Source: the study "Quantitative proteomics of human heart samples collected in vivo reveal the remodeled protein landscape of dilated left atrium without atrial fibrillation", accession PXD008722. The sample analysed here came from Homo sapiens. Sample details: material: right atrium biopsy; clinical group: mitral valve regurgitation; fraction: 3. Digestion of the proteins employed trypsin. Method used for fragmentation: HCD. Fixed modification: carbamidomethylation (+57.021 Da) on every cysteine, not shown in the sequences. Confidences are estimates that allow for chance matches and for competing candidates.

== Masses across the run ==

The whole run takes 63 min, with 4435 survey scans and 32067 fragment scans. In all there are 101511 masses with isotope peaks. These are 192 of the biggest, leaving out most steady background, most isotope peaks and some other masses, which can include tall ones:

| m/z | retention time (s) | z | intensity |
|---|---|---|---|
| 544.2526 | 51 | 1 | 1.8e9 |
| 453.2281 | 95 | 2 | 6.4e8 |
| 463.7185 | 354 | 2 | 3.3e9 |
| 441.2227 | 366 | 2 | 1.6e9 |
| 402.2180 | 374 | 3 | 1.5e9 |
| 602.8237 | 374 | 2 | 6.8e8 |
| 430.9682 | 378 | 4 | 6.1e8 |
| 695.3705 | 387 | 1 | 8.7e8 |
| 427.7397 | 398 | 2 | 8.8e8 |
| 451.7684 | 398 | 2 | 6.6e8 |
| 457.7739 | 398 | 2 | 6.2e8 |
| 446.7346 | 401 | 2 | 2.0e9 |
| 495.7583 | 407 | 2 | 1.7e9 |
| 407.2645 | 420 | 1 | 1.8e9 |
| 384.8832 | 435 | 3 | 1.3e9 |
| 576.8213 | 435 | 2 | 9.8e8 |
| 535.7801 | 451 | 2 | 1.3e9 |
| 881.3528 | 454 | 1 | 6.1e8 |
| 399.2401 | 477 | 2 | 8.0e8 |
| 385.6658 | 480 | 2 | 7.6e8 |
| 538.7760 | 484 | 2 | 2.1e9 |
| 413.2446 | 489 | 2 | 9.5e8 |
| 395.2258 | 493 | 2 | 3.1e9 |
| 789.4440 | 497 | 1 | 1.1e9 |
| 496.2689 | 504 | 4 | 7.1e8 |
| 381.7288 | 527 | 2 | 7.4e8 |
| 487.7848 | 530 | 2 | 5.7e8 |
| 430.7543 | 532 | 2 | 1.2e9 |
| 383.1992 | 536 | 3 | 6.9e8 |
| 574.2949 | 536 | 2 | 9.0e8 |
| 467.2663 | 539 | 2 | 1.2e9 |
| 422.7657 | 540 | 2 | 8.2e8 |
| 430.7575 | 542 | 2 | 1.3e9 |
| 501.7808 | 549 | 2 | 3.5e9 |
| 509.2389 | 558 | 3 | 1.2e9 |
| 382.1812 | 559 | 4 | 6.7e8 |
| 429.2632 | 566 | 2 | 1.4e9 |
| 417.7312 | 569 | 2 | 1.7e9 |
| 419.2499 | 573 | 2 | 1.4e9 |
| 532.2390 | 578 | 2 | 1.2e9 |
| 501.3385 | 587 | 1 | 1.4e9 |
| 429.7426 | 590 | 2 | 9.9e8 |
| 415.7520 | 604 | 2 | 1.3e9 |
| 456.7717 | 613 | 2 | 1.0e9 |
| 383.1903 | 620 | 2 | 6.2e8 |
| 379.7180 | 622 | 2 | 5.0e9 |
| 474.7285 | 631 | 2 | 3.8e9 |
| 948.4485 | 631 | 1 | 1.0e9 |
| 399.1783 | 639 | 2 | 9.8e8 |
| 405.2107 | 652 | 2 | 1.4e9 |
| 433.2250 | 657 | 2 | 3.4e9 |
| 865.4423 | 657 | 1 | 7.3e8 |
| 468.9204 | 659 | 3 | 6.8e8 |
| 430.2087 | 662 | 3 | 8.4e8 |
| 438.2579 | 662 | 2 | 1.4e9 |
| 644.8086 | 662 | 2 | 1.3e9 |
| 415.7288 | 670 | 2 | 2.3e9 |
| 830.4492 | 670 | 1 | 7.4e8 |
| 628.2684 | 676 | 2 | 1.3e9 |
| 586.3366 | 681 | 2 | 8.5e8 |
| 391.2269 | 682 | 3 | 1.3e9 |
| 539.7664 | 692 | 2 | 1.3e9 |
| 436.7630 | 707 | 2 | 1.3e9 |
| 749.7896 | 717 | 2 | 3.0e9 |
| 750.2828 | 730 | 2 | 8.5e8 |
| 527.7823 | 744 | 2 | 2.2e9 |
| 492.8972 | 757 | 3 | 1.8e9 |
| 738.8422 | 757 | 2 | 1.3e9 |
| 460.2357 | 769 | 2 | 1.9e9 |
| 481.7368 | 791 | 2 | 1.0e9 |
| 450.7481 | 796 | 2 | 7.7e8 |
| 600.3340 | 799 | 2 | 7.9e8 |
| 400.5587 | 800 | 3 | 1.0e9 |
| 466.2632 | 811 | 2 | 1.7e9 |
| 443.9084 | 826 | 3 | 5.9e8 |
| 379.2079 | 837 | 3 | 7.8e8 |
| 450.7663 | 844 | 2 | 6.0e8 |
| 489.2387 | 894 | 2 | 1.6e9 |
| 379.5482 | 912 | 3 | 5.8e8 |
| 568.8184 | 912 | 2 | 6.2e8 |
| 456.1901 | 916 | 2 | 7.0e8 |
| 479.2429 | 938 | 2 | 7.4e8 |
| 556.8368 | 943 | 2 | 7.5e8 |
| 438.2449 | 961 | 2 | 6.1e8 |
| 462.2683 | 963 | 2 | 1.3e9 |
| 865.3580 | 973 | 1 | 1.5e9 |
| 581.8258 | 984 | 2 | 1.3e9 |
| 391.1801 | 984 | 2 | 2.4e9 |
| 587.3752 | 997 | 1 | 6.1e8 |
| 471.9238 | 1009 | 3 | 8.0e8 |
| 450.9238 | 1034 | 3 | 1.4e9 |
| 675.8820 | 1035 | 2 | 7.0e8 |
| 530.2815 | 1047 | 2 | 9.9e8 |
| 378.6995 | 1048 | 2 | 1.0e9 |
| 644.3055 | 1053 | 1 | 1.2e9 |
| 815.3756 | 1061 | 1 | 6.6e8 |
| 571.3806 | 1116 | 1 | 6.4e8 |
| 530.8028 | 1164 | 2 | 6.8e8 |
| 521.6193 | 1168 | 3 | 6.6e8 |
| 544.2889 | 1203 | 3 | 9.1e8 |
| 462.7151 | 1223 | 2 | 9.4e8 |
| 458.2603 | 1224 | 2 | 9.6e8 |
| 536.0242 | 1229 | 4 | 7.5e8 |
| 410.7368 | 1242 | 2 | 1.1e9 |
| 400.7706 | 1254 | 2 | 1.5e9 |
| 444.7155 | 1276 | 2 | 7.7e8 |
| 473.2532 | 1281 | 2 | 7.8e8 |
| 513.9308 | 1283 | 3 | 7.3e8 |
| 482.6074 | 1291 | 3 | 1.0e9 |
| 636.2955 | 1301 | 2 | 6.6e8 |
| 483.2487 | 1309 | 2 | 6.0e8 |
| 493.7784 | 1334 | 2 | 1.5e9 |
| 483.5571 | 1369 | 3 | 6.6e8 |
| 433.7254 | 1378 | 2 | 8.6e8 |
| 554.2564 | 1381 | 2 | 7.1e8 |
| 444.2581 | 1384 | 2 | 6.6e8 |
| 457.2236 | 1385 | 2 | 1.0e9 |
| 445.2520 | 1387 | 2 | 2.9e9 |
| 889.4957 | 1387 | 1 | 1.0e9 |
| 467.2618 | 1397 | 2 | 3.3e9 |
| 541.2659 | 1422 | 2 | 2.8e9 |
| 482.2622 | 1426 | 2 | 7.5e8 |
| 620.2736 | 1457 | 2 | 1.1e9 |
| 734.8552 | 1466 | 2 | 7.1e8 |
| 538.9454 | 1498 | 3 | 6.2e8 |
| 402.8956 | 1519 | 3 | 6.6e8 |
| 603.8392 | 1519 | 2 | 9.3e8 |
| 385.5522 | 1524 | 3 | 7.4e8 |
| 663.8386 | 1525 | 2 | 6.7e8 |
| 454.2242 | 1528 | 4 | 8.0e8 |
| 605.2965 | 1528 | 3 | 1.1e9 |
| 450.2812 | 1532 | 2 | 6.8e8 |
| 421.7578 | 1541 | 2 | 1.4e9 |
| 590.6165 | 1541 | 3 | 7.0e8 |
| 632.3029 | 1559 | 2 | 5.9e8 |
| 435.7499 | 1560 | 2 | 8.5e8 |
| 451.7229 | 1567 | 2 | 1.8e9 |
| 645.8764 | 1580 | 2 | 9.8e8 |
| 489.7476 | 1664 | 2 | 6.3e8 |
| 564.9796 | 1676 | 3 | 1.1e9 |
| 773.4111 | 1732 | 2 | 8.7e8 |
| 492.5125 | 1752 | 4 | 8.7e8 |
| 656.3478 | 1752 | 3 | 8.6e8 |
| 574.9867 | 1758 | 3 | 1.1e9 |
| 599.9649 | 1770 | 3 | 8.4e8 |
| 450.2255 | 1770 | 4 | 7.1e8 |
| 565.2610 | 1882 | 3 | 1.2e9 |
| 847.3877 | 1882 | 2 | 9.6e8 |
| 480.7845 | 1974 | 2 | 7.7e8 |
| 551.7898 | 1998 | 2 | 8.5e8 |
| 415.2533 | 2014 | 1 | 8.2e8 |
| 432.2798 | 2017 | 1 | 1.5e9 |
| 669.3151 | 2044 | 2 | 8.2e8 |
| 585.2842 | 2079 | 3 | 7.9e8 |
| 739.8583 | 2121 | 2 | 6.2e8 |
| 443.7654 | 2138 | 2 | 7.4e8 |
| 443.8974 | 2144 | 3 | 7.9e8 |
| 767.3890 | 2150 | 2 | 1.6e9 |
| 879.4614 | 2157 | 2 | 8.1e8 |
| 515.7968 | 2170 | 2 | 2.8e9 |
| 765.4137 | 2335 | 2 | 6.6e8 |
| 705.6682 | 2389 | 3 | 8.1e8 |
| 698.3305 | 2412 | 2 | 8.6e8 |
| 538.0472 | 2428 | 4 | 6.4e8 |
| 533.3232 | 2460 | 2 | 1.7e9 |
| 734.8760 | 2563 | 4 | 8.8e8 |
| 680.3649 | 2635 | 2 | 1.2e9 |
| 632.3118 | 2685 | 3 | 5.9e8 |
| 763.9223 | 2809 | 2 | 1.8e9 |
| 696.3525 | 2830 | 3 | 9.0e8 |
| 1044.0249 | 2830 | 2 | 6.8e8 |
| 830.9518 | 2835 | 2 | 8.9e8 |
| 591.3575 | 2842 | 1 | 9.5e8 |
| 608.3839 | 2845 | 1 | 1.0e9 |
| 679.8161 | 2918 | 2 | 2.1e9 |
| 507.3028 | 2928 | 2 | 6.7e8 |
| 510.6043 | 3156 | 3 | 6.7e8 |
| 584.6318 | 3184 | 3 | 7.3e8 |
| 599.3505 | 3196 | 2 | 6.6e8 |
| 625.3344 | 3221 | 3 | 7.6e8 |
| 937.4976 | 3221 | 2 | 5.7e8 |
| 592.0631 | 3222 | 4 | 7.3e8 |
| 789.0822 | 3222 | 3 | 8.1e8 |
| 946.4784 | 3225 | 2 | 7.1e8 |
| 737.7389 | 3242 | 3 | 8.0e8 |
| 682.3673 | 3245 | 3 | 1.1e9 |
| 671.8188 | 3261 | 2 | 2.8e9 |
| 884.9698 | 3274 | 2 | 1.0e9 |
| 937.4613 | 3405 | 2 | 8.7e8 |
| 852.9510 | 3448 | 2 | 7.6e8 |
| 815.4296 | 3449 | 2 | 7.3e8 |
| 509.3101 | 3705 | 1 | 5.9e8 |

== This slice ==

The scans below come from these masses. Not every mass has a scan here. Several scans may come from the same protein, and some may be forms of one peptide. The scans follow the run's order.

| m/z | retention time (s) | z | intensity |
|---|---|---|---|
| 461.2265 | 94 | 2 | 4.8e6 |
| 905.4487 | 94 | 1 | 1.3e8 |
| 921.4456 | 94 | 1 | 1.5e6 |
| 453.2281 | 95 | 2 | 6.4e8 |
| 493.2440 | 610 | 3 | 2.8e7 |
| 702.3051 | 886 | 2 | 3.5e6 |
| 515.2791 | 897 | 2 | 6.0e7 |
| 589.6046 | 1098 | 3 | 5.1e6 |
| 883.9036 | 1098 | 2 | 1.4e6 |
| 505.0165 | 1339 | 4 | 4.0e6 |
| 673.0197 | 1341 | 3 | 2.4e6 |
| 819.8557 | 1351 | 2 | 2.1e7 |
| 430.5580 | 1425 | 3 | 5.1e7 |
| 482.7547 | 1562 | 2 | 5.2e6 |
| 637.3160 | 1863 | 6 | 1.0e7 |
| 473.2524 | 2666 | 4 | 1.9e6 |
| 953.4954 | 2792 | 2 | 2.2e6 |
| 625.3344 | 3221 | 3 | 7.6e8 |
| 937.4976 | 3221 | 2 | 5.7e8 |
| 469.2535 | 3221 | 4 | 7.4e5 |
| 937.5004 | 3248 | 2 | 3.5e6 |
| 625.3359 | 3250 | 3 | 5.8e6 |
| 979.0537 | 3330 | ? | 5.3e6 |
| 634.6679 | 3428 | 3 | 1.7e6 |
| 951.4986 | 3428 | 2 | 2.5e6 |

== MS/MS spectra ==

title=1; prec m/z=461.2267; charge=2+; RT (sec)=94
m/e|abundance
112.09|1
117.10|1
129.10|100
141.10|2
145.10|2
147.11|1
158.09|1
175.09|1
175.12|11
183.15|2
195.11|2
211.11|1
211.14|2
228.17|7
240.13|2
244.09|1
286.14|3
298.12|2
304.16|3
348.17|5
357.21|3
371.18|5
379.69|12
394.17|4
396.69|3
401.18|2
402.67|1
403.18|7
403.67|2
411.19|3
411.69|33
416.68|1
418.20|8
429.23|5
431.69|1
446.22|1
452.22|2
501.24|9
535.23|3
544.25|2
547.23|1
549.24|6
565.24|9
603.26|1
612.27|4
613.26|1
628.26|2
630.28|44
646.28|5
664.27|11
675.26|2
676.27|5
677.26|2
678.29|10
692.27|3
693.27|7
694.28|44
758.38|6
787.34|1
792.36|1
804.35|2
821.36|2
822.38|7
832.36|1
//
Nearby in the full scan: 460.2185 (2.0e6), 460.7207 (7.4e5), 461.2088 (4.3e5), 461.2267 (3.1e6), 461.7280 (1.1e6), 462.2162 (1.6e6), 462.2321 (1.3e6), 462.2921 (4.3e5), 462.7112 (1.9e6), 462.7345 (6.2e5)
Best hit: VKEM[Oxidation]NER [0.99]
Peak annotations: imm R-NH3 at 112.09 | y1-NH3 at 158.09 | y1 at 175.12 | b2-NH3 at 211.14 | b2 at 228.17 | y2 at 304.16 | b3 at 357.21 | y6-CH4SO++ at 379.69 | y3-NH3 at 401.18 | y6-NH3++ at 403.18 | y6++ at 411.69 | y3 at 418.20 | prec-CH4SO++ at 429.23 | prec-H2O++ at 452.22 | y4-CH4SO at 501.24 | y4-H2O at 547.23 | y4 at 565.24 | y5-CH4SO at 630.28 | y5-H2O at 676.27 | y5 at 694.28 | y6-CH4SO at 758.38 | y6 at 822.38

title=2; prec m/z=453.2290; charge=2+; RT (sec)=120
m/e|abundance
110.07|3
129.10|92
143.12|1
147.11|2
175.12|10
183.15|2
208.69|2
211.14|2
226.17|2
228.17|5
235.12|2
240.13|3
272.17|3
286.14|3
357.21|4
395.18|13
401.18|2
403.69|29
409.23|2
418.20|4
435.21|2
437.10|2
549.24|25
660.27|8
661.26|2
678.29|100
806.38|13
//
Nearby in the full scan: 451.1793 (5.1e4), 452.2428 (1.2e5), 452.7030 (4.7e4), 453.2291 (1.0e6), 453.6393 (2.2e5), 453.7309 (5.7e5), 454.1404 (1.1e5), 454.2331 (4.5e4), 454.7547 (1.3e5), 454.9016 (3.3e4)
Relative to scan 1, this peptide measures about 16.00 Da lighter. The peaks in common include that scan's b2, b3, y1 and y3. Moved by the same mass, divided by the ion's charge: that scan's y4 to 549.24, y5 to 678.29, y6 to 806.38, y6++ to 403.69.
Best hit: VKEMNER [0.99]
Peak annotations: y1 at 175.12 | b2-NH3 at 211.14 | b2 at 228.17 | b3 at 357.21 | y6-NH3++ at 395.18 | y3-NH3 at 401.18 | y6++ at 403.69 | y3 at 418.20 | y4 at 549.24 | y5-H2O at 660.27 | y5-NH3 at 661.26 | y5 at 678.29 | y6 at 806.38

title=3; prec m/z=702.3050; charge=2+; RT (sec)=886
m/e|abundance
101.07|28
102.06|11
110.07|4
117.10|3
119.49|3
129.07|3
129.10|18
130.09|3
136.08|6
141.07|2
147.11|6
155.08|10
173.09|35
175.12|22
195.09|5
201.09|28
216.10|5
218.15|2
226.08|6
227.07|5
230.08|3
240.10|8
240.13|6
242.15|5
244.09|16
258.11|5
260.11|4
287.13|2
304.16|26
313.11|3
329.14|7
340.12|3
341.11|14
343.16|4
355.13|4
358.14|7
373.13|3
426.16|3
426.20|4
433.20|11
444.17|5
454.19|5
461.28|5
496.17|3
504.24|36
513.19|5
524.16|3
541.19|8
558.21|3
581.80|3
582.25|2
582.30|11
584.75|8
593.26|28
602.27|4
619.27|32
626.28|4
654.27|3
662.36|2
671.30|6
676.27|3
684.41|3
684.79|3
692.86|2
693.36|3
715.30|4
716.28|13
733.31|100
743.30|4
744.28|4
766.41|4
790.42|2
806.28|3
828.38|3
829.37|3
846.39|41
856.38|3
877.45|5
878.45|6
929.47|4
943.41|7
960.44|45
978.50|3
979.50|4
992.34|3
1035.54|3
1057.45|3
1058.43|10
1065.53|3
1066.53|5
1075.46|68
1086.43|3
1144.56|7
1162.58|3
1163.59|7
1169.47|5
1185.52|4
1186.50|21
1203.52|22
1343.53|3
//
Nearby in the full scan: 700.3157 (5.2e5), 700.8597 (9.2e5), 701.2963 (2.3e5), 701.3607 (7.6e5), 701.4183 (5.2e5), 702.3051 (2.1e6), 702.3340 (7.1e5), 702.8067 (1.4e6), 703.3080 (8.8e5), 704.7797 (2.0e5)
Best hit: AEQDNLNDAEER [0.99]
Peak annotations: imm Q at 101.07 | imm E at 102.06 | a2 at 173.09 | y1 at 175.12 | b2 at 201.09 | internal QD-CO at 216.10 | internal DN at 230.08 | internal EQ-H2O at 240.10 | internal QD at 244.09 | internal EQ at 258.11 | y2-NH3 at 287.13 | y2 at 304.16 | b3 at 329.14 | internal DNL at 343.16 | internal EQD-H2O at 355.13 | internal QDN at 358.14 | internal EQD at 373.13 | b4-H2O at 426.16 | y3 at 433.20 | b4 at 444.17 | y4 at 504.24 | b5-NH3 at 541.19 | b5 at 558.21 | y10-H2O++ at 593.26 | y10++ at 602.27 | y5 at 619.27 | b6-NH3 at 654.27 | b6 at 671.30 | y6-H2O at 715.30 | y6-NH3 at 716.28 | y6 at 733.31 | y7-H2O at 828.38 | y7-NH3 at 829.37 | y7 at 846.39 | y8-NH3 at 943.41 | y8 at 960.44 | y9-H2O at 1057.45 | y9-NH3 at 1058.43 | y9 at 1075.46 | y10-H2O at 1185.52 | y10-NH3 at 1186.50 | y10 at 1203.52

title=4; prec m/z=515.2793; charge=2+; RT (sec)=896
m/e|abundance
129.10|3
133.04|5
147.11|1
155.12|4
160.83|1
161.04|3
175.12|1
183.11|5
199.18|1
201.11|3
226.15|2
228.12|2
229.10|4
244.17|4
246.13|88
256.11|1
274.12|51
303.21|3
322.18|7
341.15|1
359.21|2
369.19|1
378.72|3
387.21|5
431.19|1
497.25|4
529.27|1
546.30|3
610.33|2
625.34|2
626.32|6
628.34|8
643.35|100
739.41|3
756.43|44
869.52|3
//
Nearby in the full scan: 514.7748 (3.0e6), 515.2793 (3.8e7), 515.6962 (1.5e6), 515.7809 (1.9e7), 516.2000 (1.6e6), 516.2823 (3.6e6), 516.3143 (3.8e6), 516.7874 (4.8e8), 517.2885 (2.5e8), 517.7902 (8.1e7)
Best hit: CIIPNERK [0.99]
Peak annotations: y1-H2O at 129.10 | a1 at 133.04 | y1 at 147.11 | a2 at 246.13 | b2-H2O at 256.11 | b2 at 274.12 | y2 at 303.21 | y5++ at 322.18 | internal PNE at 341.15 | a3 at 359.21 | b3-H2O at 369.19 | y6++ at 378.72 | b3 at 387.21 | internal PNER at 497.25 | y4-NH3 at 529.27 | y4 at 546.30 | y5-H2O at 625.34 | y5-NH3 at 626.32 | y5 at 643.35 | y6-NH3 at 739.41 | y6 at 756.43 | y7 at 869.52

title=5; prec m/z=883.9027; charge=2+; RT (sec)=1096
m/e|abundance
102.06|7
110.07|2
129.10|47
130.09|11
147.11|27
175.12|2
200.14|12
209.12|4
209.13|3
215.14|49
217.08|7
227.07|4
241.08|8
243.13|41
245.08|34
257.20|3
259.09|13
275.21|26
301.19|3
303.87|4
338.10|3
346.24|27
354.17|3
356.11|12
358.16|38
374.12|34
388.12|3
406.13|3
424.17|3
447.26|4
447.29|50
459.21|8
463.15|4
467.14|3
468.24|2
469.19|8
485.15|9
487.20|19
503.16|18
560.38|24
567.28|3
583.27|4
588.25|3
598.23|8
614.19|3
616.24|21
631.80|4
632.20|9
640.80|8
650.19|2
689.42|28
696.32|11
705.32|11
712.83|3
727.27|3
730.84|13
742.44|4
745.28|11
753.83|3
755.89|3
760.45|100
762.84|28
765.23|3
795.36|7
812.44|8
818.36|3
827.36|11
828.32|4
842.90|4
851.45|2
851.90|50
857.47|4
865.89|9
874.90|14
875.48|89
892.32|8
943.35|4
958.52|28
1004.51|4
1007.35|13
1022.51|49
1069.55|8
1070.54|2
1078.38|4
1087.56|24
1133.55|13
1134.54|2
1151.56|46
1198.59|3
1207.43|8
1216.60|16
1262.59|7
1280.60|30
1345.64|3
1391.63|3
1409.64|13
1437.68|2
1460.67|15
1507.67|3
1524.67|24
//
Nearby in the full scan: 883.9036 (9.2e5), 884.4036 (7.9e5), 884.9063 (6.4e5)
Best hit: LEDEEEM[Oxidation]N[Deamidated]AELTAKK [0.99]
Peak annotations: imm E at 102.06 | y1-H2O at 129.10 | y1-NH3 at 130.09 | y1 at 147.11 | internal AK at 200.14 | a2 at 215.14 | internal ED-CO at 217.08 | internal ED-H2O at 227.07 | internal EE-H2O at 241.08 | b2 at 243.13 | internal ED at 245.08 | y2-H2O at 257.20 | internal EE at 259.09 | y2 at 275.21 | internal TAK at 301.19 | y3 at 346.24 | internal EDE-H2O at 356.11 | b3 at 358.16 | internal EDE at 374.12 | internal EEM[Oxidation]-H2O at 388.12 | internal EEM[Oxidation] at 406.13 | y4 at 447.29 | a4 at 459.21 | internal EM[Oxidation]N[Deamidated]A at 463.15 | b4-H2O at 469.19 | b4 at 487.20 | internal EDEE at 503.16 | y5 at 560.38 | y10-H2O++ at 567.28 | a5 at 588.25 | b5-H2O at 598.23 | b5 at 616.24 | y11-H2O++ at 631.80 | y11++ at 640.80 | y6 at 689.42 | y12-H2O++ at 696.32 | y12++ at 705.32 | b6-H2O at 727.27 | y13-CH4SO++ at 730.84 | y7-H2O at 742.44 | b6 at 745.28 | y13-H2O++ at 753.83 | y7 at 760.45 | y13++ at 762.84 | y14-CH4SO++ at 795.36 | y14-H2O++ at 818.36 | y14++ at 827.36 | b7-CH4SO at 828.32 | prec-CH4SO++ at 851.90 | y8-H2O at 857.47 | prec-H2O++ at 874.90 | y8 at 875.48 | b7 at 892.32 | b8-CH4SO at 943.35 | y9-CH4SO at 958.52 | y9-H2O at 1004.51 | b8 at 1007.35 | y9 at 1022.51 | b9 at 1078.38 | y10-CH4SO at 1087.56 | y10-H2O at 1133.55 | y10-NH3 at 1134.54 | y10 at 1151.56 | b10 at 1207.43 | y11-CH4SO at 1216.60 | y11-H2O at 1262.59 | y11 at 1280.60 | y12-CH4SO at 1345.64 | y12-H2O at 1391.63 | y12 at 1409.64 | y13-CH4SO at 1460.67 | y13 at 1524.67

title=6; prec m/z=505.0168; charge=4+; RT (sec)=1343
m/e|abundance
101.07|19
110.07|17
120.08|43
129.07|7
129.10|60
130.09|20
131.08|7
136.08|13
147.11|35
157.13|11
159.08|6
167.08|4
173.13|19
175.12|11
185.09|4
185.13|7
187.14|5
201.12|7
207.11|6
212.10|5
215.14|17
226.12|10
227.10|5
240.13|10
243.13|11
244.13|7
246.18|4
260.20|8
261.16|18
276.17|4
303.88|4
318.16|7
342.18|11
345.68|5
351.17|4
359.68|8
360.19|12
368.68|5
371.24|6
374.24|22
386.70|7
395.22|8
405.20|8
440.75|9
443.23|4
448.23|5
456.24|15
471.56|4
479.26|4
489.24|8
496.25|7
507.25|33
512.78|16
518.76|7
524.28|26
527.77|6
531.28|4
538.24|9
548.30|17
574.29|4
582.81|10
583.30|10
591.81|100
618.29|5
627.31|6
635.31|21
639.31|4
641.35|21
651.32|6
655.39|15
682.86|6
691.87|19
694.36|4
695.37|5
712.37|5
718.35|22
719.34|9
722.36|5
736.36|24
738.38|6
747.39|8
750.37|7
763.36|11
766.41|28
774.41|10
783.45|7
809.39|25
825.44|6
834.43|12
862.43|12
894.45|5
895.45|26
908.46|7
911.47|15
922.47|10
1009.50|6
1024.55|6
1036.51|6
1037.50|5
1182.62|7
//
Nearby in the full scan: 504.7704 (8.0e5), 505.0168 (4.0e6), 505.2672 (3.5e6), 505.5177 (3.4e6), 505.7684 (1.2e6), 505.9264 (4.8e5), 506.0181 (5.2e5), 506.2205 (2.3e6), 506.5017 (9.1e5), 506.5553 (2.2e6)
Best hit: KGSSFQTVSALHREN[Deamidated]LNK [0.95]
Peak annotations: imm Q at 101.07 | imm H at 110.07 | imm F at 120.08 | y1-H2O at 129.10 | y1-NH3 at 130.09 | y2++ at 131.08 | y1 at 147.11 | internal AL-CO at 157.13 | internal SA at 159.08 | internal TV-CO at 173.13 | internal AL at 185.13 | internal TV at 201.12 | y2-NH3 at 244.13 | y2 at 261.16 | b6++ at 318.16 | b4-H2O at 342.18 | b7-H2O++ at 359.68 | b4 at 360.19 | b7++ at 368.68 | y3 at 374.24 | y7++ at 456.24 | a5 at 479.26 | b5-H2O at 489.24 | b5 at 507.25 | y8++ at 512.78 | internal HREN[Deamidated] at 538.24 | y9++ at 548.30 | y10-H2O++ at 582.81 | y10-NH3++ at 583.30 | y10++ at 591.81 | b6 at 635.31 | y11++ at 641.35 | y12-H2O++ at 682.86 | y12++ at 691.87 | b7-H2O at 718.35 | b7-NH3 at 719.34 | b7 at 736.36 | y13-NH3++ at 747.39 | y6 at 774.41 | y7-NH3 at 894.45 | y7 at 911.47 | y8 at 1024.55 | y10 at 1182.62

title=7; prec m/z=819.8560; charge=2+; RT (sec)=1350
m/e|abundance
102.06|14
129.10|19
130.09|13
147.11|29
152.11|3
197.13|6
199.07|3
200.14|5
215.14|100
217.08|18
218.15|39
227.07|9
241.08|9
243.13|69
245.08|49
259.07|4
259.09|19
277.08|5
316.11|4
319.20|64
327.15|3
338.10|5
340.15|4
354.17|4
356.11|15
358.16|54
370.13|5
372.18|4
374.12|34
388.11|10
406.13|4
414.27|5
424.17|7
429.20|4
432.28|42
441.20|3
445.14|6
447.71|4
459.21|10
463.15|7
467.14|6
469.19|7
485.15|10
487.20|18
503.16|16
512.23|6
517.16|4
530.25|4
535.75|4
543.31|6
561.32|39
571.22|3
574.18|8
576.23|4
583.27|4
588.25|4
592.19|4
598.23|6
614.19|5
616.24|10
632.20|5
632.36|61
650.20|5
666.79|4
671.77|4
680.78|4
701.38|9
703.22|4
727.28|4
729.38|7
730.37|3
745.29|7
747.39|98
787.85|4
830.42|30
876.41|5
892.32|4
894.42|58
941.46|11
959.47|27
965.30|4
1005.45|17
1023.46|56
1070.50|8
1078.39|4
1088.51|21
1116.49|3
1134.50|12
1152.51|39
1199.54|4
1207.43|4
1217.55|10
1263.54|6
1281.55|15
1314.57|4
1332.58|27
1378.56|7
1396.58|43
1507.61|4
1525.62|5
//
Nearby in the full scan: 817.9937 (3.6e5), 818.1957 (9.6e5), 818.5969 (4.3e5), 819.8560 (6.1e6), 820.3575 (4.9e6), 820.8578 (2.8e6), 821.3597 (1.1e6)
Compared with scan 5, this peptide measures about 128.09 Da lighter. Shared peaks include that scan's b3, b4, b5, b6, b7, b9, b10 and y1. Moved by the same mass: scan 5's y3 to 218.15 (y2 here), y4 to 319.20 (y3 here), y5 to 432.28 (y4 here), y6 to 561.32 (y5 here), y7 to 632.36 (y6 here).
Best hit: LEDEEEM[Oxidation]N[Deamidated]AELTAK [0.99]
Peak annotations: imm E at 102.06 | y1-H2O at 129.10 | y1-NH3 at 130.09 | y1 at 147.11 | y2-H2O at 200.14 | a2 at 215.14 | internal ED-CO at 217.08 | y2 at 218.15 | internal ED-H2O at 227.07 | internal EE-H2O at 241.08 | b2 at 243.13 | internal ED at 245.08 | internal EM[Oxidation]-H2O at 259.07 | internal EE at 259.09 | internal EM[Oxidation] at 277.08 | internal N[Deamidated]AE at 316.11 | y3 at 319.20 | b3-H2O at 340.15 | internal EDE-H2O at 356.11 | b3 at 358.16 | internal EDE at 374.12 | internal EEM[Oxidation]-H2O at 388.11 | internal EEM[Oxidation] at 406.13 | y4-H2O at 414.27 | internal N[Deamidated]AEL at 429.20 | y4 at 432.28 | y8++ at 447.71 | a4 at 459.21 | internal EM[Oxidation]N[Deamidated]A at 463.15 | b4-H2O at 469.19 | b4 at 487.20 | internal EDEE at 503.16 | y9++ at 512.23 | y5-H2O at 543.31 | y5 at 561.32 | a5 at 588.25 | b5-H2O at 598.23 | b5 at 616.24 | y6 at 632.36 | b6-H2O at 727.28 | y7-H2O at 729.38 | y7-NH3 at 730.37 | b6 at 745.29 | y7 at 747.39 | prec-CH4SO++ at 787.85 | y8-CH4SO at 830.42 | y8-H2O at 876.41 | b7 at 892.32 | y8 at 894.42 | y9-CH4SO at 959.47 | y9-H2O at 1005.45 | y9 at 1023.46 | b9 at 1078.39 | y10-CH4SO at 1088.51 | y10-H2O at 1134.50 | y10 at 1152.51 | b10 at 1207.43 | y11-CH4SO at 1217.55 | y11-H2O at 1263.54 | y11 at 1281.55 | y12-CH4SO at 1332.58 | y12-H2O at 1378.56 | y12 at 1396.58 | y13-H2O at 1507.61 | y13 at 1525.62

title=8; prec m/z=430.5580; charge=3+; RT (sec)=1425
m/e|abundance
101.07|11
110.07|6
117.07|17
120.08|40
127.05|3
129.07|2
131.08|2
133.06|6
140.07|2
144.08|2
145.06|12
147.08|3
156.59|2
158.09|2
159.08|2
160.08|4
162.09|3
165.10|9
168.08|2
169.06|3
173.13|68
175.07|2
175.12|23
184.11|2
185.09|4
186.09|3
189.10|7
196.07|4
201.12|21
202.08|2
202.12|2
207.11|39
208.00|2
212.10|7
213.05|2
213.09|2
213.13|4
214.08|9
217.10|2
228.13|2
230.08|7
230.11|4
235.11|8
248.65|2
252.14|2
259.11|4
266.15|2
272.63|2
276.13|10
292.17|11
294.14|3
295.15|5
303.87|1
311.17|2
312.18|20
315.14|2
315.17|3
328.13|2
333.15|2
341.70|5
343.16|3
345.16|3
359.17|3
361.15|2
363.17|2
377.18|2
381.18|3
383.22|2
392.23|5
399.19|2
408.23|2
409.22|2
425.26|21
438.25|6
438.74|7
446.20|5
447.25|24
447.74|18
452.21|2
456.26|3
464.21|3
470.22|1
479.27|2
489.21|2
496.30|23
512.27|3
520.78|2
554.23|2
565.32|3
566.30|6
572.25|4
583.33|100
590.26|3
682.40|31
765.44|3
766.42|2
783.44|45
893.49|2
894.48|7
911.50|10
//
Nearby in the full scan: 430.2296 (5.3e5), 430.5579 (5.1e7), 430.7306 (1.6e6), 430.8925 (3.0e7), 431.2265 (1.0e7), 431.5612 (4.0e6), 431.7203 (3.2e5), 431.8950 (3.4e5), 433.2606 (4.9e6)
Best hit: GSSFQTVSALHR [0.99]
Peak annotations: imm Q at 101.07 | imm H at 110.07 | a2 at 117.07 | imm F at 120.08 | b2-H2O at 127.05 | internal SA-CO at 131.08 | b2 at 145.06 | internal SS-CO at 147.08 | y2++ at 156.59 | y1-NH3 at 158.09 | internal SA at 159.08 | internal TV-CO at 173.13 | internal SS at 175.07 | y1 at 175.12 | internal TV at 201.12 | internal QT-CO at 202.12 | internal SF-CO at 207.11 | internal QT-H2O at 212.10 | y3++ at 213.13 | b3-H2O at 214.08 | internal SF-H2O at 217.10 | internal QT at 230.11 | internal SF at 235.11 | y4++ at 248.65 | internal FQ at 276.13 | y5++ at 292.17 | y2-NH3 at 295.15 | y2 at 312.18 | y6++ at 341.70 | internal SFQ-H2O at 345.16 | internal FQT-H2O at 359.17 | b4-H2O at 361.15 | internal SFQ at 363.17 | internal FQT at 377.18 | y7-H2O++ at 383.22 | y7++ at 392.23 | y3-NH3 at 408.23 | internal SALH at 409.22 | y3 at 425.26 | y8-H2O++ at 447.25 | y8-NH3++ at 447.74 | y8++ at 456.26 | internal SFQT at 464.21 | y4-NH3 at 479.27 | b5-H2O at 489.21 | y4 at 496.30 | y9-H2O++ at 520.78 | y5-H2O at 565.32 | y5-NH3 at 566.30 | y5 at 583.33 | b6-H2O at 590.26 | y6 at 682.40 | y7-H2O at 765.44 | y7-NH3 at 766.42 | y7 at 783.44 | y8-H2O at 893.49 | y8-NH3 at 894.48 | y8 at 911.50

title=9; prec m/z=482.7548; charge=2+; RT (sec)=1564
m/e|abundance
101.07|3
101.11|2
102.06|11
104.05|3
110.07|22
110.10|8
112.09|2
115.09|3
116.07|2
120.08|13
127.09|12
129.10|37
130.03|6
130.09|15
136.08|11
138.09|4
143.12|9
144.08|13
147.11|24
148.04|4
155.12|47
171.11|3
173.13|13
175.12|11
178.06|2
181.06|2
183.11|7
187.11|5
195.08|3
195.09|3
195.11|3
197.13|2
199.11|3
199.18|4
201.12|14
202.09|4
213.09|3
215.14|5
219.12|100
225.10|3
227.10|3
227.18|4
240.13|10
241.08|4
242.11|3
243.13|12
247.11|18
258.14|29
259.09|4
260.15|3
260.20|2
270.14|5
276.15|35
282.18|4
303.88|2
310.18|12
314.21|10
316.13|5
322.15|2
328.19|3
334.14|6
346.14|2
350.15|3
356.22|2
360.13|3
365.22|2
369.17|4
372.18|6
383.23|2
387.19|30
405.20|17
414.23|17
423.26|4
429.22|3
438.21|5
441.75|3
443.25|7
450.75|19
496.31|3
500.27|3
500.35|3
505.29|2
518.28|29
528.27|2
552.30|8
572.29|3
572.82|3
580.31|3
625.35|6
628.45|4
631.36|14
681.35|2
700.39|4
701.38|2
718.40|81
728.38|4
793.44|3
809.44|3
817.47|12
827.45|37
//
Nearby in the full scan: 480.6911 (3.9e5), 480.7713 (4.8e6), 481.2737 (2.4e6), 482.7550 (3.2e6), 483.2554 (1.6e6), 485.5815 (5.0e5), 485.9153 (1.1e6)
Best hit: M[Oxidation]VSLLQ[Deamidated]EK [0.99]
Peak annotations: imm K at 101.11 | imm E at 102.06 | imm M at 104.05 | y1-H2O at 129.10 | y1-NH3 at 130.09 | y1 at 147.11 | internal SL-CO at 173.13 | b2-CH4SO at 183.11 | internal VS at 187.11 | internal LL-CO at 199.18 | internal SL at 201.12 | internal LQ[Deamidated]-CO at 215.14 | a2 at 219.12 | internal LL at 227.18 | internal Q[Deamidated]E-H2O at 241.08 | internal LQ[Deamidated] at 243.13 | b2 at 247.11 | y2-H2O at 258.14 | internal Q[Deamidated]E at 259.09 | b3-CH4SO at 270.14 | y2 at 276.15 | internal SLL at 314.21 | b3-H2O at 316.13 | b3 at 334.14 | internal LLQ[Deamidated] at 356.22 | internal LQ[Deamidated]E at 372.18 | b4-CH4SO at 383.23 | y3-H2O at 387.19 | y3 at 405.20 | b4-H2O at 429.22 | internal SLLQ[Deamidated] at 443.25 | prec-CH4SO++ at 450.75 | b5-CH4SO at 496.31 | y4-H2O at 500.27 | y4 at 518.28 | b6-CH4SO at 625.35 | y5 at 631.36 | y6-H2O at 700.39 | y6 at 718.40 | y7 at 817.47

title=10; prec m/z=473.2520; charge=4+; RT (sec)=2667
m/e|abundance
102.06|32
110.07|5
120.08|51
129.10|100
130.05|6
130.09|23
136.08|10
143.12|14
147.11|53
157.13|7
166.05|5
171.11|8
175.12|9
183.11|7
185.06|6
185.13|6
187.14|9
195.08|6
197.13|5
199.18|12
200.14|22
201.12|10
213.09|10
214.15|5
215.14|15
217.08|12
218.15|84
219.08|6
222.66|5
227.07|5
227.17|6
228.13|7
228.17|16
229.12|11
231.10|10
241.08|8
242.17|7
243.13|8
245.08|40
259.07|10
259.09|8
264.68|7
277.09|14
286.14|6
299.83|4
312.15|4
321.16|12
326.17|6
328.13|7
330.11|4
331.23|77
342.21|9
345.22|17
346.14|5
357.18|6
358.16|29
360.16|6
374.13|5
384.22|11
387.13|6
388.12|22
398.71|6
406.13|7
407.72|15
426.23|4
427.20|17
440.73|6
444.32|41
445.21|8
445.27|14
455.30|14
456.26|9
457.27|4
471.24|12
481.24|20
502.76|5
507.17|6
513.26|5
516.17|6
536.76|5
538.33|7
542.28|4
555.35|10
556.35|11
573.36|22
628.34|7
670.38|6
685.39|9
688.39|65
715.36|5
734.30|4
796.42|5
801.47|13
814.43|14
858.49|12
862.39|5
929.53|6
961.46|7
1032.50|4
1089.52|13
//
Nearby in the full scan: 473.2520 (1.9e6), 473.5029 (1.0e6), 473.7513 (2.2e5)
Best hit: VKNLTEEM[Oxidation]AGLDEIIAK [0.99]
Peak annotations: imm E at 102.06 | y1-H2O at 129.10 | y1-NH3 at 130.09 | internal GL-CO at 143.12 | y1 at 147.11 | internal IA-CO at 157.13 | internal GL at 171.11 | internal IA at 185.13 | internal LT-CO at 187.14 | internal LT-H2O at 197.13 | internal II-CO at 199.18 | y2-H2O at 200.14 | y2-NH3 at 201.12 | internal TE-H2O at 213.09 | internal LT at 215.14 | internal DE-CO at 217.08 | y2 at 218.15 | internal M[Oxidation]A at 219.08 | y4++ at 222.66 | internal DE-H2O at 227.07 | internal II at 227.17 | internal NL at 228.13 | b2 at 228.17 | internal LD at 229.12 | internal TE at 231.10 | internal EE-H2O at 241.08 | internal EI at 243.13 | internal DE at 245.08 | internal EM[Oxidation]-H2O at 259.07 | internal EE at 259.09 | internal EM[Oxidation] at 277.09 | internal GLD at 286.14 | y3 at 331.23 | b3 at 342.21 | internal AGLD at 357.18 | internal LDE at 358.16 | internal EEM[Oxidation]-H2O at 388.12 | b7-H2O++ at 398.71 | internal EEM[Oxidation] at 406.13 | b7++ at 407.72 | y4 at 444.32 | b4 at 455.30 | internal KNLT at 457.27 | internal LDEI at 471.24 | b8++ at 481.24 | internal TEEM[Oxidation] at 507.17 | b10-NH3++ at 536.76 | b5-H2O at 538.33 | y5-H2O at 555.35 | b5 at 556.35 | y5 at 573.36 | y6-H2O at 670.38 | b6 at 685.39 | y6 at 688.39 | b7-H2O at 796.42 | y7 at 801.47 | b7 at 814.43 | y8 at 858.49 | y9 at 929.53 | b8 at 961.46 | b9 at 1032.50 | b10 at 1089.52

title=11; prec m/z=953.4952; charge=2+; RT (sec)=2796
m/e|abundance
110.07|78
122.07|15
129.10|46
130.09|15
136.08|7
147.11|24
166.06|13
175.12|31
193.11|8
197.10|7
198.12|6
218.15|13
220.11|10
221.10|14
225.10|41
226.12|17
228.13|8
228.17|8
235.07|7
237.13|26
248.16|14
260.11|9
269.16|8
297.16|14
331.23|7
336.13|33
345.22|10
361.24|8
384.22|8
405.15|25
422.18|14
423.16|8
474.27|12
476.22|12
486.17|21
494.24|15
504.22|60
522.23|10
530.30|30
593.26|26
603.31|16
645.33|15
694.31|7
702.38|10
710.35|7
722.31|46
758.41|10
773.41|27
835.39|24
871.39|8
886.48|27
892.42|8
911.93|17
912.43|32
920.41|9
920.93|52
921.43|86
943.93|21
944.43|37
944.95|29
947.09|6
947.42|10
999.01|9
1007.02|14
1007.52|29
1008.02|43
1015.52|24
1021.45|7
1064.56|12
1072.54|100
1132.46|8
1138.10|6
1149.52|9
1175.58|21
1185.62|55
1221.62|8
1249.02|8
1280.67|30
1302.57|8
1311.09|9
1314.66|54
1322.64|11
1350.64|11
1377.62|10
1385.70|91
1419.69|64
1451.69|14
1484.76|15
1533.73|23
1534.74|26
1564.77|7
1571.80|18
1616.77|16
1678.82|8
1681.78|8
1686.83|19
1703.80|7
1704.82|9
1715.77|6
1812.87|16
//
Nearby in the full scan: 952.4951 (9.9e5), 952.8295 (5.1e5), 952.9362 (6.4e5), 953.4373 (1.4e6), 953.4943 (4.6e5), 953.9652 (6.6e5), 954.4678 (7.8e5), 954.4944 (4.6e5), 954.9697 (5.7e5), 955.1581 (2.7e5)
Best hit: VKNLTEEM[Dioxidation]AGLDEIIAK [0.40]
Peak annotations: y1-H2O at 129.10 | y1-NH3 at 130.09 | y1 at 147.11 | y2 at 218.15 | b2 at 228.17 | y3 at 331.23 | y12 at 1350.64 | y13 at 1451.69 | y14 at 1564.77 | y15 at 1678.82

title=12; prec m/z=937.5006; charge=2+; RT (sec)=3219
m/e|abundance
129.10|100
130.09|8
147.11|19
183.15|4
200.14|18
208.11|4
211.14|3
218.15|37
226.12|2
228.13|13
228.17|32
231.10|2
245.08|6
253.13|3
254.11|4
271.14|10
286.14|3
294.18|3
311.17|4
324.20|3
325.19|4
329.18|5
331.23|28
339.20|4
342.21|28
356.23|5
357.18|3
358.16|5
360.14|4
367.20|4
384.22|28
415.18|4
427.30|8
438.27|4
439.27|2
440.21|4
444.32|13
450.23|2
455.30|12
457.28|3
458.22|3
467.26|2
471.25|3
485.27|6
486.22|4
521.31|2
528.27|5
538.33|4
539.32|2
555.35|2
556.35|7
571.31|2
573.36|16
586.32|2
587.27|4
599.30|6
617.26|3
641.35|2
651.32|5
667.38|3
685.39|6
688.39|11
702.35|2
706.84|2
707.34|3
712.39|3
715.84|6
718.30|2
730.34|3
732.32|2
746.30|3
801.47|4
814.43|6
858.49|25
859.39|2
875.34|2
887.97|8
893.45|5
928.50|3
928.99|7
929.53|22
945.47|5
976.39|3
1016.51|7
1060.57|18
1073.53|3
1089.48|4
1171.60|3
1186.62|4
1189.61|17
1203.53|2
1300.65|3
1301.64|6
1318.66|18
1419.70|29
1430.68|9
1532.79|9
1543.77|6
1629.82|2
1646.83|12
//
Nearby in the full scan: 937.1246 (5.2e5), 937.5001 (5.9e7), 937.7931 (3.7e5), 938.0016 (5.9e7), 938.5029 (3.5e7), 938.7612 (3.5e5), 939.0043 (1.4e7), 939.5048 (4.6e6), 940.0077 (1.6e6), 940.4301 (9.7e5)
Compared with scan 10, the neutral mass is about 15.99 Da lighter. Recurring here: scan 10's y2, y3, y4, y5, y6, y7, y8 and y9. Moved by the same mass: that scan's b8 to 945.47, b9 to 1016.51, b10 to 1073.53.
Best hit: VKNLTEEMAGLDEIIAK [0.99]
Peak annotations: y1-H2O at 129.10 | y1-NH3 at 130.09 | y1 at 147.11 | y2-H2O at 200.14 | b2-NH3 at 211.14 | y2 at 218.15 | internal NL at 228.13 | b2 at 228.17 | internal TE at 231.10 | internal DE at 245.08 | internal GLD at 286.14 | internal NLT-H2O at 311.17 | b3-H2O at 324.20 | b3-NH3 at 325.19 | internal NLT at 329.18 | y3 at 331.23 | b3 at 342.21 | internal KNL at 356.23 | internal AGLD at 357.18 | internal LDE at 358.16 | internal TEE at 360.14 | internal GLDE at 415.18 | a4 at 427.30 | b4-NH3 at 438.27 | y4 at 444.32 | b4 at 455.30 | internal KNLT at 457.28 | internal NLTE at 458.22 | internal LDEI at 471.25 | b10-H2O++ at 528.27 | b5-H2O at 538.33 | b5-NH3 at 539.32 | y5-H2O at 555.35 | b5 at 556.35 | y5 at 573.36 | b12++ at 651.32 | b6-H2O at 667.38 | b6 at 685.39 | y6 at 688.39 | b13-H2O++ at 706.84 | b13-NH3++ at 707.34 | b13++ at 715.84 | y7 at 801.47 | b7 at 814.43 | y8 at 858.49 | y16++ at 887.97 | prec-NH3++ at 928.99 | y9 at 929.53 | b8 at 945.47 | b9 at 1016.51 | y10 at 1060.57 | b10 at 1073.53 | y11-H2O at 1171.60 | b11 at 1186.62 | y11 at 1189.61 | y12-H2O at 1300.65 | b12 at 1301.64 | y12 at 1318.66 | y13 at 1419.70 | b13 at 1430.68 | y14 at 1532.79 | b14 at 1543.77 | y15-NH3 at 1629.82 | y15 at 1646.83

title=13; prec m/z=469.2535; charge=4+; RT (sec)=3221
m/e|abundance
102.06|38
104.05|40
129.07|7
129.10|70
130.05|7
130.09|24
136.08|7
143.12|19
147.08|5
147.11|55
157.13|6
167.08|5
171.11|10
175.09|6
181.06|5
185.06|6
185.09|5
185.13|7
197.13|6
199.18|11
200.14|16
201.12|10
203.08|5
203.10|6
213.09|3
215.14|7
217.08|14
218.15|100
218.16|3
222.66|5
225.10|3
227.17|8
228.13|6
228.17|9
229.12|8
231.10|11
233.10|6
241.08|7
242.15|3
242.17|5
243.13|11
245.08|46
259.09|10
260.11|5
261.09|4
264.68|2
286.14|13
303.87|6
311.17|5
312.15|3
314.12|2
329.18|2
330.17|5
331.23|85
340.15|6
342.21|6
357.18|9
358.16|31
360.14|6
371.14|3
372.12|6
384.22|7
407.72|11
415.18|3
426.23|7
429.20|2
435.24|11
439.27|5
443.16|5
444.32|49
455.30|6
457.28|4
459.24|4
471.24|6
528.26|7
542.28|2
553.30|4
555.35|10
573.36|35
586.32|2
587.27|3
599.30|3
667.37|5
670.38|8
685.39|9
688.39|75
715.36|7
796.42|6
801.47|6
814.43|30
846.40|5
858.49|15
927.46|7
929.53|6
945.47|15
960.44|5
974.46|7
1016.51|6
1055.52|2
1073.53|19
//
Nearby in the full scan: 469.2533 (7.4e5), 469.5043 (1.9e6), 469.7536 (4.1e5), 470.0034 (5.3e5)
Same neutral mass as scan 12, in a different charge state and at about the same time. Shared peaks include that scan's y2, y3, y4, y5, y6, y7, y8 and y9.
Best hit: VKNLTEEMAGLDEIIAK [0.99]
Peak annotations: imm E at 102.06 | imm M at 104.05 | internal AG at 129.07 | y1-H2O at 129.10 | y1-NH3 at 130.09 | internal GL-CO at 143.12 | y1 at 147.11 | internal IA-CO at 157.13 | internal GL at 171.11 | internal MA-CO at 175.09 | internal IA at 185.13 | internal LT-H2O at 197.13 | internal II-CO at 199.18 | y2-H2O at 200.14 | y2-NH3 at 201.12 | internal MA at 203.08 | internal TE-CO at 203.10 | internal TE-H2O at 213.09 | internal LT at 215.14 | internal DE-CO at 217.08 | y2 at 218.15 | y4++ at 222.66 | internal II at 227.17 | internal NL at 228.13 | b2 at 228.17 | internal LD at 229.12 | internal TE at 231.10 | internal EM-CO at 233.10 | internal EE-H2O at 241.08 | internal AGL at 242.15 | internal EI at 243.13 | internal DE at 245.08 | internal EE at 259.09 | internal MAG at 260.11 | internal EM at 261.09 | internal GLD at 286.14 | internal NLT-H2O at 311.17 | internal NLT at 329.18 | y3 at 331.23 | internal LDE-H2O at 340.15 | b3 at 342.21 | internal AGLD at 357.18 | internal LDE at 358.16 | internal TEE at 360.14 | b7++ at 407.72 | internal GLDE at 415.18 | y4 at 444.32 | b4 at 455.30 | internal KNLT at 457.28 | internal LDEI at 471.24 | b10-H2O++ at 528.26 | y5-H2O at 555.35 | y5 at 573.36 | b6-H2O at 667.37 | y6-H2O at 670.38 | b6 at 685.39 | y6 at 688.39 | b7-H2O at 796.42 | y7 at 801.47 | b7 at 814.43 | y8 at 858.49 | b8-H2O at 927.46 | y9 at 929.53 | b8 at 945.47 | b9 at 1016.51 | b10-H2O at 1055.52 | b10 at 1073.53

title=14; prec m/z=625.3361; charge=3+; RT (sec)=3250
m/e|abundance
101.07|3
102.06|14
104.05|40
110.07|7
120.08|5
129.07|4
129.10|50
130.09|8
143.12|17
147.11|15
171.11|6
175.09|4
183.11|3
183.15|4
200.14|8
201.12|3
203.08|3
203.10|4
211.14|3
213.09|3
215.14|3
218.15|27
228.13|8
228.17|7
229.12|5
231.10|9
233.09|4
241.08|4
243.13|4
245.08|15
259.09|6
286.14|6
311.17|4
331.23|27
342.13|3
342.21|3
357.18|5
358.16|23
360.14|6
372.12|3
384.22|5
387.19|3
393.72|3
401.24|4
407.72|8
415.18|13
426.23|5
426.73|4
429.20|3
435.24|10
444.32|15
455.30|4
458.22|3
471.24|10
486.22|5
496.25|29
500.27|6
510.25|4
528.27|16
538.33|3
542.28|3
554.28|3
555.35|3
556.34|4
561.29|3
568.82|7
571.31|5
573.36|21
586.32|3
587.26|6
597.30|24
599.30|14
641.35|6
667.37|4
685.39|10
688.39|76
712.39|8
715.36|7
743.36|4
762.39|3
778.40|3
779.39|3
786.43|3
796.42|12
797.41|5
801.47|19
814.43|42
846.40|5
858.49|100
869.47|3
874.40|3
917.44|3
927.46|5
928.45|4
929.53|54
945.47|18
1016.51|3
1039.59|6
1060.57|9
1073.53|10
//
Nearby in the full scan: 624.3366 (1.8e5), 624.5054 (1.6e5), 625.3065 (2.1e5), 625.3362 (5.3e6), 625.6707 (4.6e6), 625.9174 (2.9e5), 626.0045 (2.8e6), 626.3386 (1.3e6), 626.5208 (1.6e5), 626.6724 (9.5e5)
The same neutral mass as scan 12, in a different charge state. Shared peaks include that scan's y3, y4, y5, y6, y7, y8, y9 and y10.
Best hit: VKNLTEEMAGLDEIIAK [0.99]
Peak annotations: internal AG-CO at 101.07 | imm E at 102.06 | imm M at 104.05 | internal AG at 129.07 | y1-H2O at 129.10 | y1-NH3 at 130.09 | internal GL-CO at 143.12 | y1 at 147.11 | internal GL at 171.11 | internal MA-CO at 175.09 | y2-H2O at 200.14 | y2-NH3 at 201.12 | internal MA at 203.08 | internal TE-CO at 203.10 | b2-NH3 at 211.14 | internal TE-H2O at 213.09 | internal LT at 215.14 | y2 at 218.15 | internal NL at 228.13 | b2 at 228.17 | internal LD at 229.12 | internal TE at 231.10 | internal EE-H2O at 241.08 | internal EI at 243.13 | internal DE at 245.08 | internal EE at 259.09 | internal GLD at 286.14 | y3 at 331.23 | internal TEE-H2O at 342.13 | b3 at 342.21 | internal AGLD at 357.18 | internal LDE at 358.16 | internal TEE at 360.14 | y7++ at 401.24 | b7++ at 407.72 | internal GLDE at 415.18 | y4 at 444.32 | b4 at 455.30 | internal NLTE at 458.22 | internal LDEI at 471.24 | b10-H2O++ at 528.27 | b5-H2O at 538.33 | y5-H2O at 555.35 | b5 at 556.34 | y5 at 573.36 | b6-H2O at 667.37 | b6 at 685.39 | y6 at 688.39 | a7 at 786.43 | b7-H2O at 796.42 | b7-NH3 at 797.41 | y7 at 801.47 | b7 at 814.43 | y8 at 858.49 | b8-H2O at 927.46 | b8-NH3 at 928.45 | y9 at 929.53 | b8 at 945.47 | b9 at 1016.51 | y10 at 1060.57 | b10 at 1073.53

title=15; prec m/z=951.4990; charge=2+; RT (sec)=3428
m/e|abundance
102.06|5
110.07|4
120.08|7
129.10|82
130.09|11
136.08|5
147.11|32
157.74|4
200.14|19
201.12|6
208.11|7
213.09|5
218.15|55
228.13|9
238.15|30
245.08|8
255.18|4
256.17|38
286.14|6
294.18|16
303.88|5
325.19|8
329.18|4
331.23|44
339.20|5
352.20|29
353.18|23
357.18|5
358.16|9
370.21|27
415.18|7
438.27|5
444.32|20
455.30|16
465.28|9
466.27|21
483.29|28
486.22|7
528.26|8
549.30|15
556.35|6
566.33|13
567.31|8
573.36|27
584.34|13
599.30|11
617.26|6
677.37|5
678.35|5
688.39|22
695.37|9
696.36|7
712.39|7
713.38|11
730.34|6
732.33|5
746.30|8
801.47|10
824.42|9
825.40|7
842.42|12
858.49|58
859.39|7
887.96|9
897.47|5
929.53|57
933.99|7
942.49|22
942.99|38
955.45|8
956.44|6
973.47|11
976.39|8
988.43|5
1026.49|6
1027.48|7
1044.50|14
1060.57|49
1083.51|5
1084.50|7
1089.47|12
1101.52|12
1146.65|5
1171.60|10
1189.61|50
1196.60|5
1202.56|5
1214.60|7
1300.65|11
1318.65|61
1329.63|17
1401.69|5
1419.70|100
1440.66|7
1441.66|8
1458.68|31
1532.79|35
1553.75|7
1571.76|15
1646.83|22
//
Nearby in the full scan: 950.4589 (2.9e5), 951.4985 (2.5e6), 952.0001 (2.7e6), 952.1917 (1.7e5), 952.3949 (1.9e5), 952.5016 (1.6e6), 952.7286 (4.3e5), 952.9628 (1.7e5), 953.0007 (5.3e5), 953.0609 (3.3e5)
Compared with scan 12, this peptide measures about 28.00 Da heavier. Recurring here: that scan's y9, y10, y11, y12, y13, y14, y15 and y16++. Moved by the same mass: scan 12's b2 to 256.17, b3 to 370.21, b4 to 483.29, b5 to 584.34, b6 to 713.38.
Best hit: [Formyl]-VKNLTEEMAGLDEIIAK [0.85]
Peak annotations: imm E at 102.06 | y1-H2O at 129.10 | y1-NH3 at 130.09 | y1 at 147.11 | y2-H2O at 200.14 | y2-NH3 at 201.12 | y2 at 218.15 | internal NL at 228.13 | b2-H2O at 238.15 | internal DE at 245.08 | b2 at 256.17 | internal GLD at 286.14 | internal NLT at 329.18 | y3 at 331.23 | b3-H2O at 352.20 | b3-NH3 at 353.18 | internal AGLD at 357.18 | internal LDE at 358.16 | b3 at 370.21 | internal GLDE at 415.18 | y4 at 444.32 | a4 at 455.30 | b4-H2O at 465.28 | b4-NH3 at 466.27 | b4 at 483.29 | a5 at 556.35 | b5-H2O at 566.33 | b5-NH3 at 567.31 | y5 at 573.36 | b5 at 584.34 | y6 at 688.39 | b6-H2O at 695.37 | b6-NH3 at 696.36 | b6 at 713.38 | y7 at 801.47 | b7-H2O at 824.42 | b7-NH3 at 825.40 | b7 at 842.42 | y8 at 858.49 | y16++ at 887.96 | y9 at 929.53 | prec-H2O++ at 942.49 | prec-NH3++ at 942.99 | b8-H2O at 955.45 | b8-NH3 at 956.44 | b8 at 973.47 | b9-H2O at 1026.49 | b9-NH3 at 1027.48 | b9 at 1044.50 | y10 at 1060.57 | b10-H2O at 1083.51 | b10-NH3 at 1084.50 | b10 at 1101.52 | y11-H2O at 1171.60 | y11 at 1189.61 | b11-H2O at 1196.60 | b11 at 1214.60 | y12-H2O at 1300.65 | y12 at 1318.65 | b12 at 1329.63 | y13-H2O at 1401.69 | y13 at 1419.70 | b13-H2O at 1440.66 | b13-NH3 at 1441.66 | b13 at 1458.68 | y14 at 1532.79 | b14-H2O at 1553.75 | b14 at 1571.76 | y15 at 1646.83

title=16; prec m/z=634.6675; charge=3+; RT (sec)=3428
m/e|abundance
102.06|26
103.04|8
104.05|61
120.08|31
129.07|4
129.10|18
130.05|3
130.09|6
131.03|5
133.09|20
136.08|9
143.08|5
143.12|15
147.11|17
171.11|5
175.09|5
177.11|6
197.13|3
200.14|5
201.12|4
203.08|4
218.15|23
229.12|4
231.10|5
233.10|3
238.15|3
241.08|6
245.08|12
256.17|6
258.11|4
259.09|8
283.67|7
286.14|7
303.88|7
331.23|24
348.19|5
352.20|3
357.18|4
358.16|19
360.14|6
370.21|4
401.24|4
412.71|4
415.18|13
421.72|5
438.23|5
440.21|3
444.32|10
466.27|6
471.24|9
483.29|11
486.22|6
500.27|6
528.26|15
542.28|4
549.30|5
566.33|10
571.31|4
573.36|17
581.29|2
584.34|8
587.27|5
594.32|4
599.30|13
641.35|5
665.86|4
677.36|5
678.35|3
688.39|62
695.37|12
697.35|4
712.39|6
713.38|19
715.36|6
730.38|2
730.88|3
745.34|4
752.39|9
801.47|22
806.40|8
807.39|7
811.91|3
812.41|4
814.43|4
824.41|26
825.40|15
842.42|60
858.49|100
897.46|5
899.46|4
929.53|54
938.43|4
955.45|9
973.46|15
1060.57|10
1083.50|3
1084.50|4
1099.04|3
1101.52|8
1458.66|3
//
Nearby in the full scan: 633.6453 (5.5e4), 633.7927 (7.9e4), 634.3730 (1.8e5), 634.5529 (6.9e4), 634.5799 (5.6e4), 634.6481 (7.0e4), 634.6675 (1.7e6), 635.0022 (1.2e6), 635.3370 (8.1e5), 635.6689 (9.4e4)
Same neutral mass as scan 15, in a different charge state and at about the same time. Recurring here: scan 15's y3, y4, y5, y6, y7, y8, y9 and y10.
Best hit: [Formyl]-VKNLTEEMAGLDEIIAK [0.85]
Peak annotations: imm E at 102.06 | imm M at 104.05 | internal AG at 129.07 | y1-H2O at 129.10 | y1-NH3 at 130.09 | internal GL-CO at 143.12 | y1 at 147.11 | internal GL at 171.11 | internal MA-CO at 175.09 | y2-H2O at 200.14 | y2-NH3 at 201.12 | internal MA at 203.08 | y2 at 218.15 | internal LD at 229.12 | internal TE at 231.10 | b2-H2O at 238.15 | internal EE-H2O at 241.08 | internal DE at 245.08 | b2 at 256.17 | internal EE at 259.09 | b5-H2O++ at 283.67 | internal GLD at 286.14 | y3 at 331.23 | b6-H2O++ at 348.19 | b3-H2O at 352.20 | internal AGLD at 357.18 | internal LDE at 358.16 | internal TEE at 360.14 | b3 at 370.21 | y7++ at 401.24 | b7-H2O++ at 412.71 | internal GLDE at 415.18 | b7++ at 421.72 | y4 at 444.32 | b4-NH3 at 466.27 | internal LDEI at 471.24 | b4 at 483.29 | b5-H2O at 566.33 | y5 at 573.36 | b5 at 584.34 | y6 at 688.39 | b6-H2O at 695.37 | b6 at 713.38 | y7 at 801.47 | a7 at 814.43 | b7-H2O at 824.41 | b7-NH3 at 825.40 | b7 at 842.42 | y8 at 858.49 | y9 at 929.53 | b8-H2O at 955.45 | b8 at 973.46 | y10 at 1060.57 | b10-H2O at 1083.50 | b10-NH3 at 1084.50 | b10 at 1101.52

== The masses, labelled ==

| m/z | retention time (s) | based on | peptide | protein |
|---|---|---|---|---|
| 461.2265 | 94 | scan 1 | VKEM[Oxidation]NER | MYH6 (or a close relative) |
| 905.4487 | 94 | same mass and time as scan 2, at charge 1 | VKEMNER | MYH6 (or a close relative) |
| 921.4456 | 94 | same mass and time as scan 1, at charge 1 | VKEM[Oxidation]NER | MYH6 (or a close relative) |
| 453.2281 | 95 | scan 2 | VKEMNER | MYH6 (or a close relative) |
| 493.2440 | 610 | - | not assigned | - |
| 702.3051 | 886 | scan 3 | AEQDNLNDAEER | MYH6 |
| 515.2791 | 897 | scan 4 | CIIPNERK | MYH6 |
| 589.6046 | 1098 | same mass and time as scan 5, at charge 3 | LEDEEEM[Oxidation]N[Deamidated]AELTAKK | MYH6 (or a close relative) |
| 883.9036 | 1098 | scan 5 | LEDEEEM[Oxidation]N[Deamidated]AELTAKK | MYH6 (or a close relative) |
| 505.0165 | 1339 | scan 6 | KGSSFQTVSALHREN[Deamidated]LNK | MYH6 (or a close relative) |
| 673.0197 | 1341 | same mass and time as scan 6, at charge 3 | KGSSFQTVSALHREN[Deamidated]LNK | MYH6 (or a close relative) |
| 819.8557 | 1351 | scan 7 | LEDEEEM[Oxidation]N[Deamidated]AELTAK | MYH6 (or a close relative) |
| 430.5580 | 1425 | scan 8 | GSSFQTVSALHR | MYH6 (or a close relative) |
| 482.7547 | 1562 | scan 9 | M[Oxidation]VSLLQ[Deamidated]EK | MYH6 (or a close relative) |
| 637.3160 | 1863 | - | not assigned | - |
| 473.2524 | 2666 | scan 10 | VKNLTEEM[Oxidation]AGLDEIIAK | MYH6 (or a close relative) |
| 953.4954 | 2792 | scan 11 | VKNLTEEM[Dioxidation]AGLDEIIAK (only a guess) | MYH6 (or a close relative), if the peptide is right |
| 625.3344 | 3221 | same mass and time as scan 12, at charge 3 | VKNLTEEMAGLDEIIAK | MYH6 (or a close relative) |
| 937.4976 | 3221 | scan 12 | VKNLTEEMAGLDEIIAK | MYH6 (or a close relative) |
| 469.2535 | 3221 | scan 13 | VKNLTEEMAGLDEIIAK | MYH6 (or a close relative) |
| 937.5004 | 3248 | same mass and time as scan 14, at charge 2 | VKNLTEEMAGLDEIIAK | MYH6 (or a close relative) |
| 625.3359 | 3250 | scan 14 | VKNLTEEMAGLDEIIAK | MYH6 (or a close relative) |
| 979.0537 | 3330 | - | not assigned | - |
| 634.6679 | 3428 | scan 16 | [Formyl]-VKNLTEEMAGLDEIIAK | MYH6 (or a close relative) |
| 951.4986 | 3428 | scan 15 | [Formyl]-VKNLTEEMAGLDEIIAK | MYH6 (or a close relative) |

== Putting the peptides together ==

- Scans 1, 2, 3, 4, 5, 6, 7, 8, 9, 10, 12, 13, 14, 15 and 16: 9 peptides of Myosin-6 (MYH6, P13533). These scans cover residues 642-659, 674-681, 879-886, 895-906, 921-942 and 977-993 of its 1939 residues. 7 of the peptides could also come from a close relative. Scan 11 may belong here too.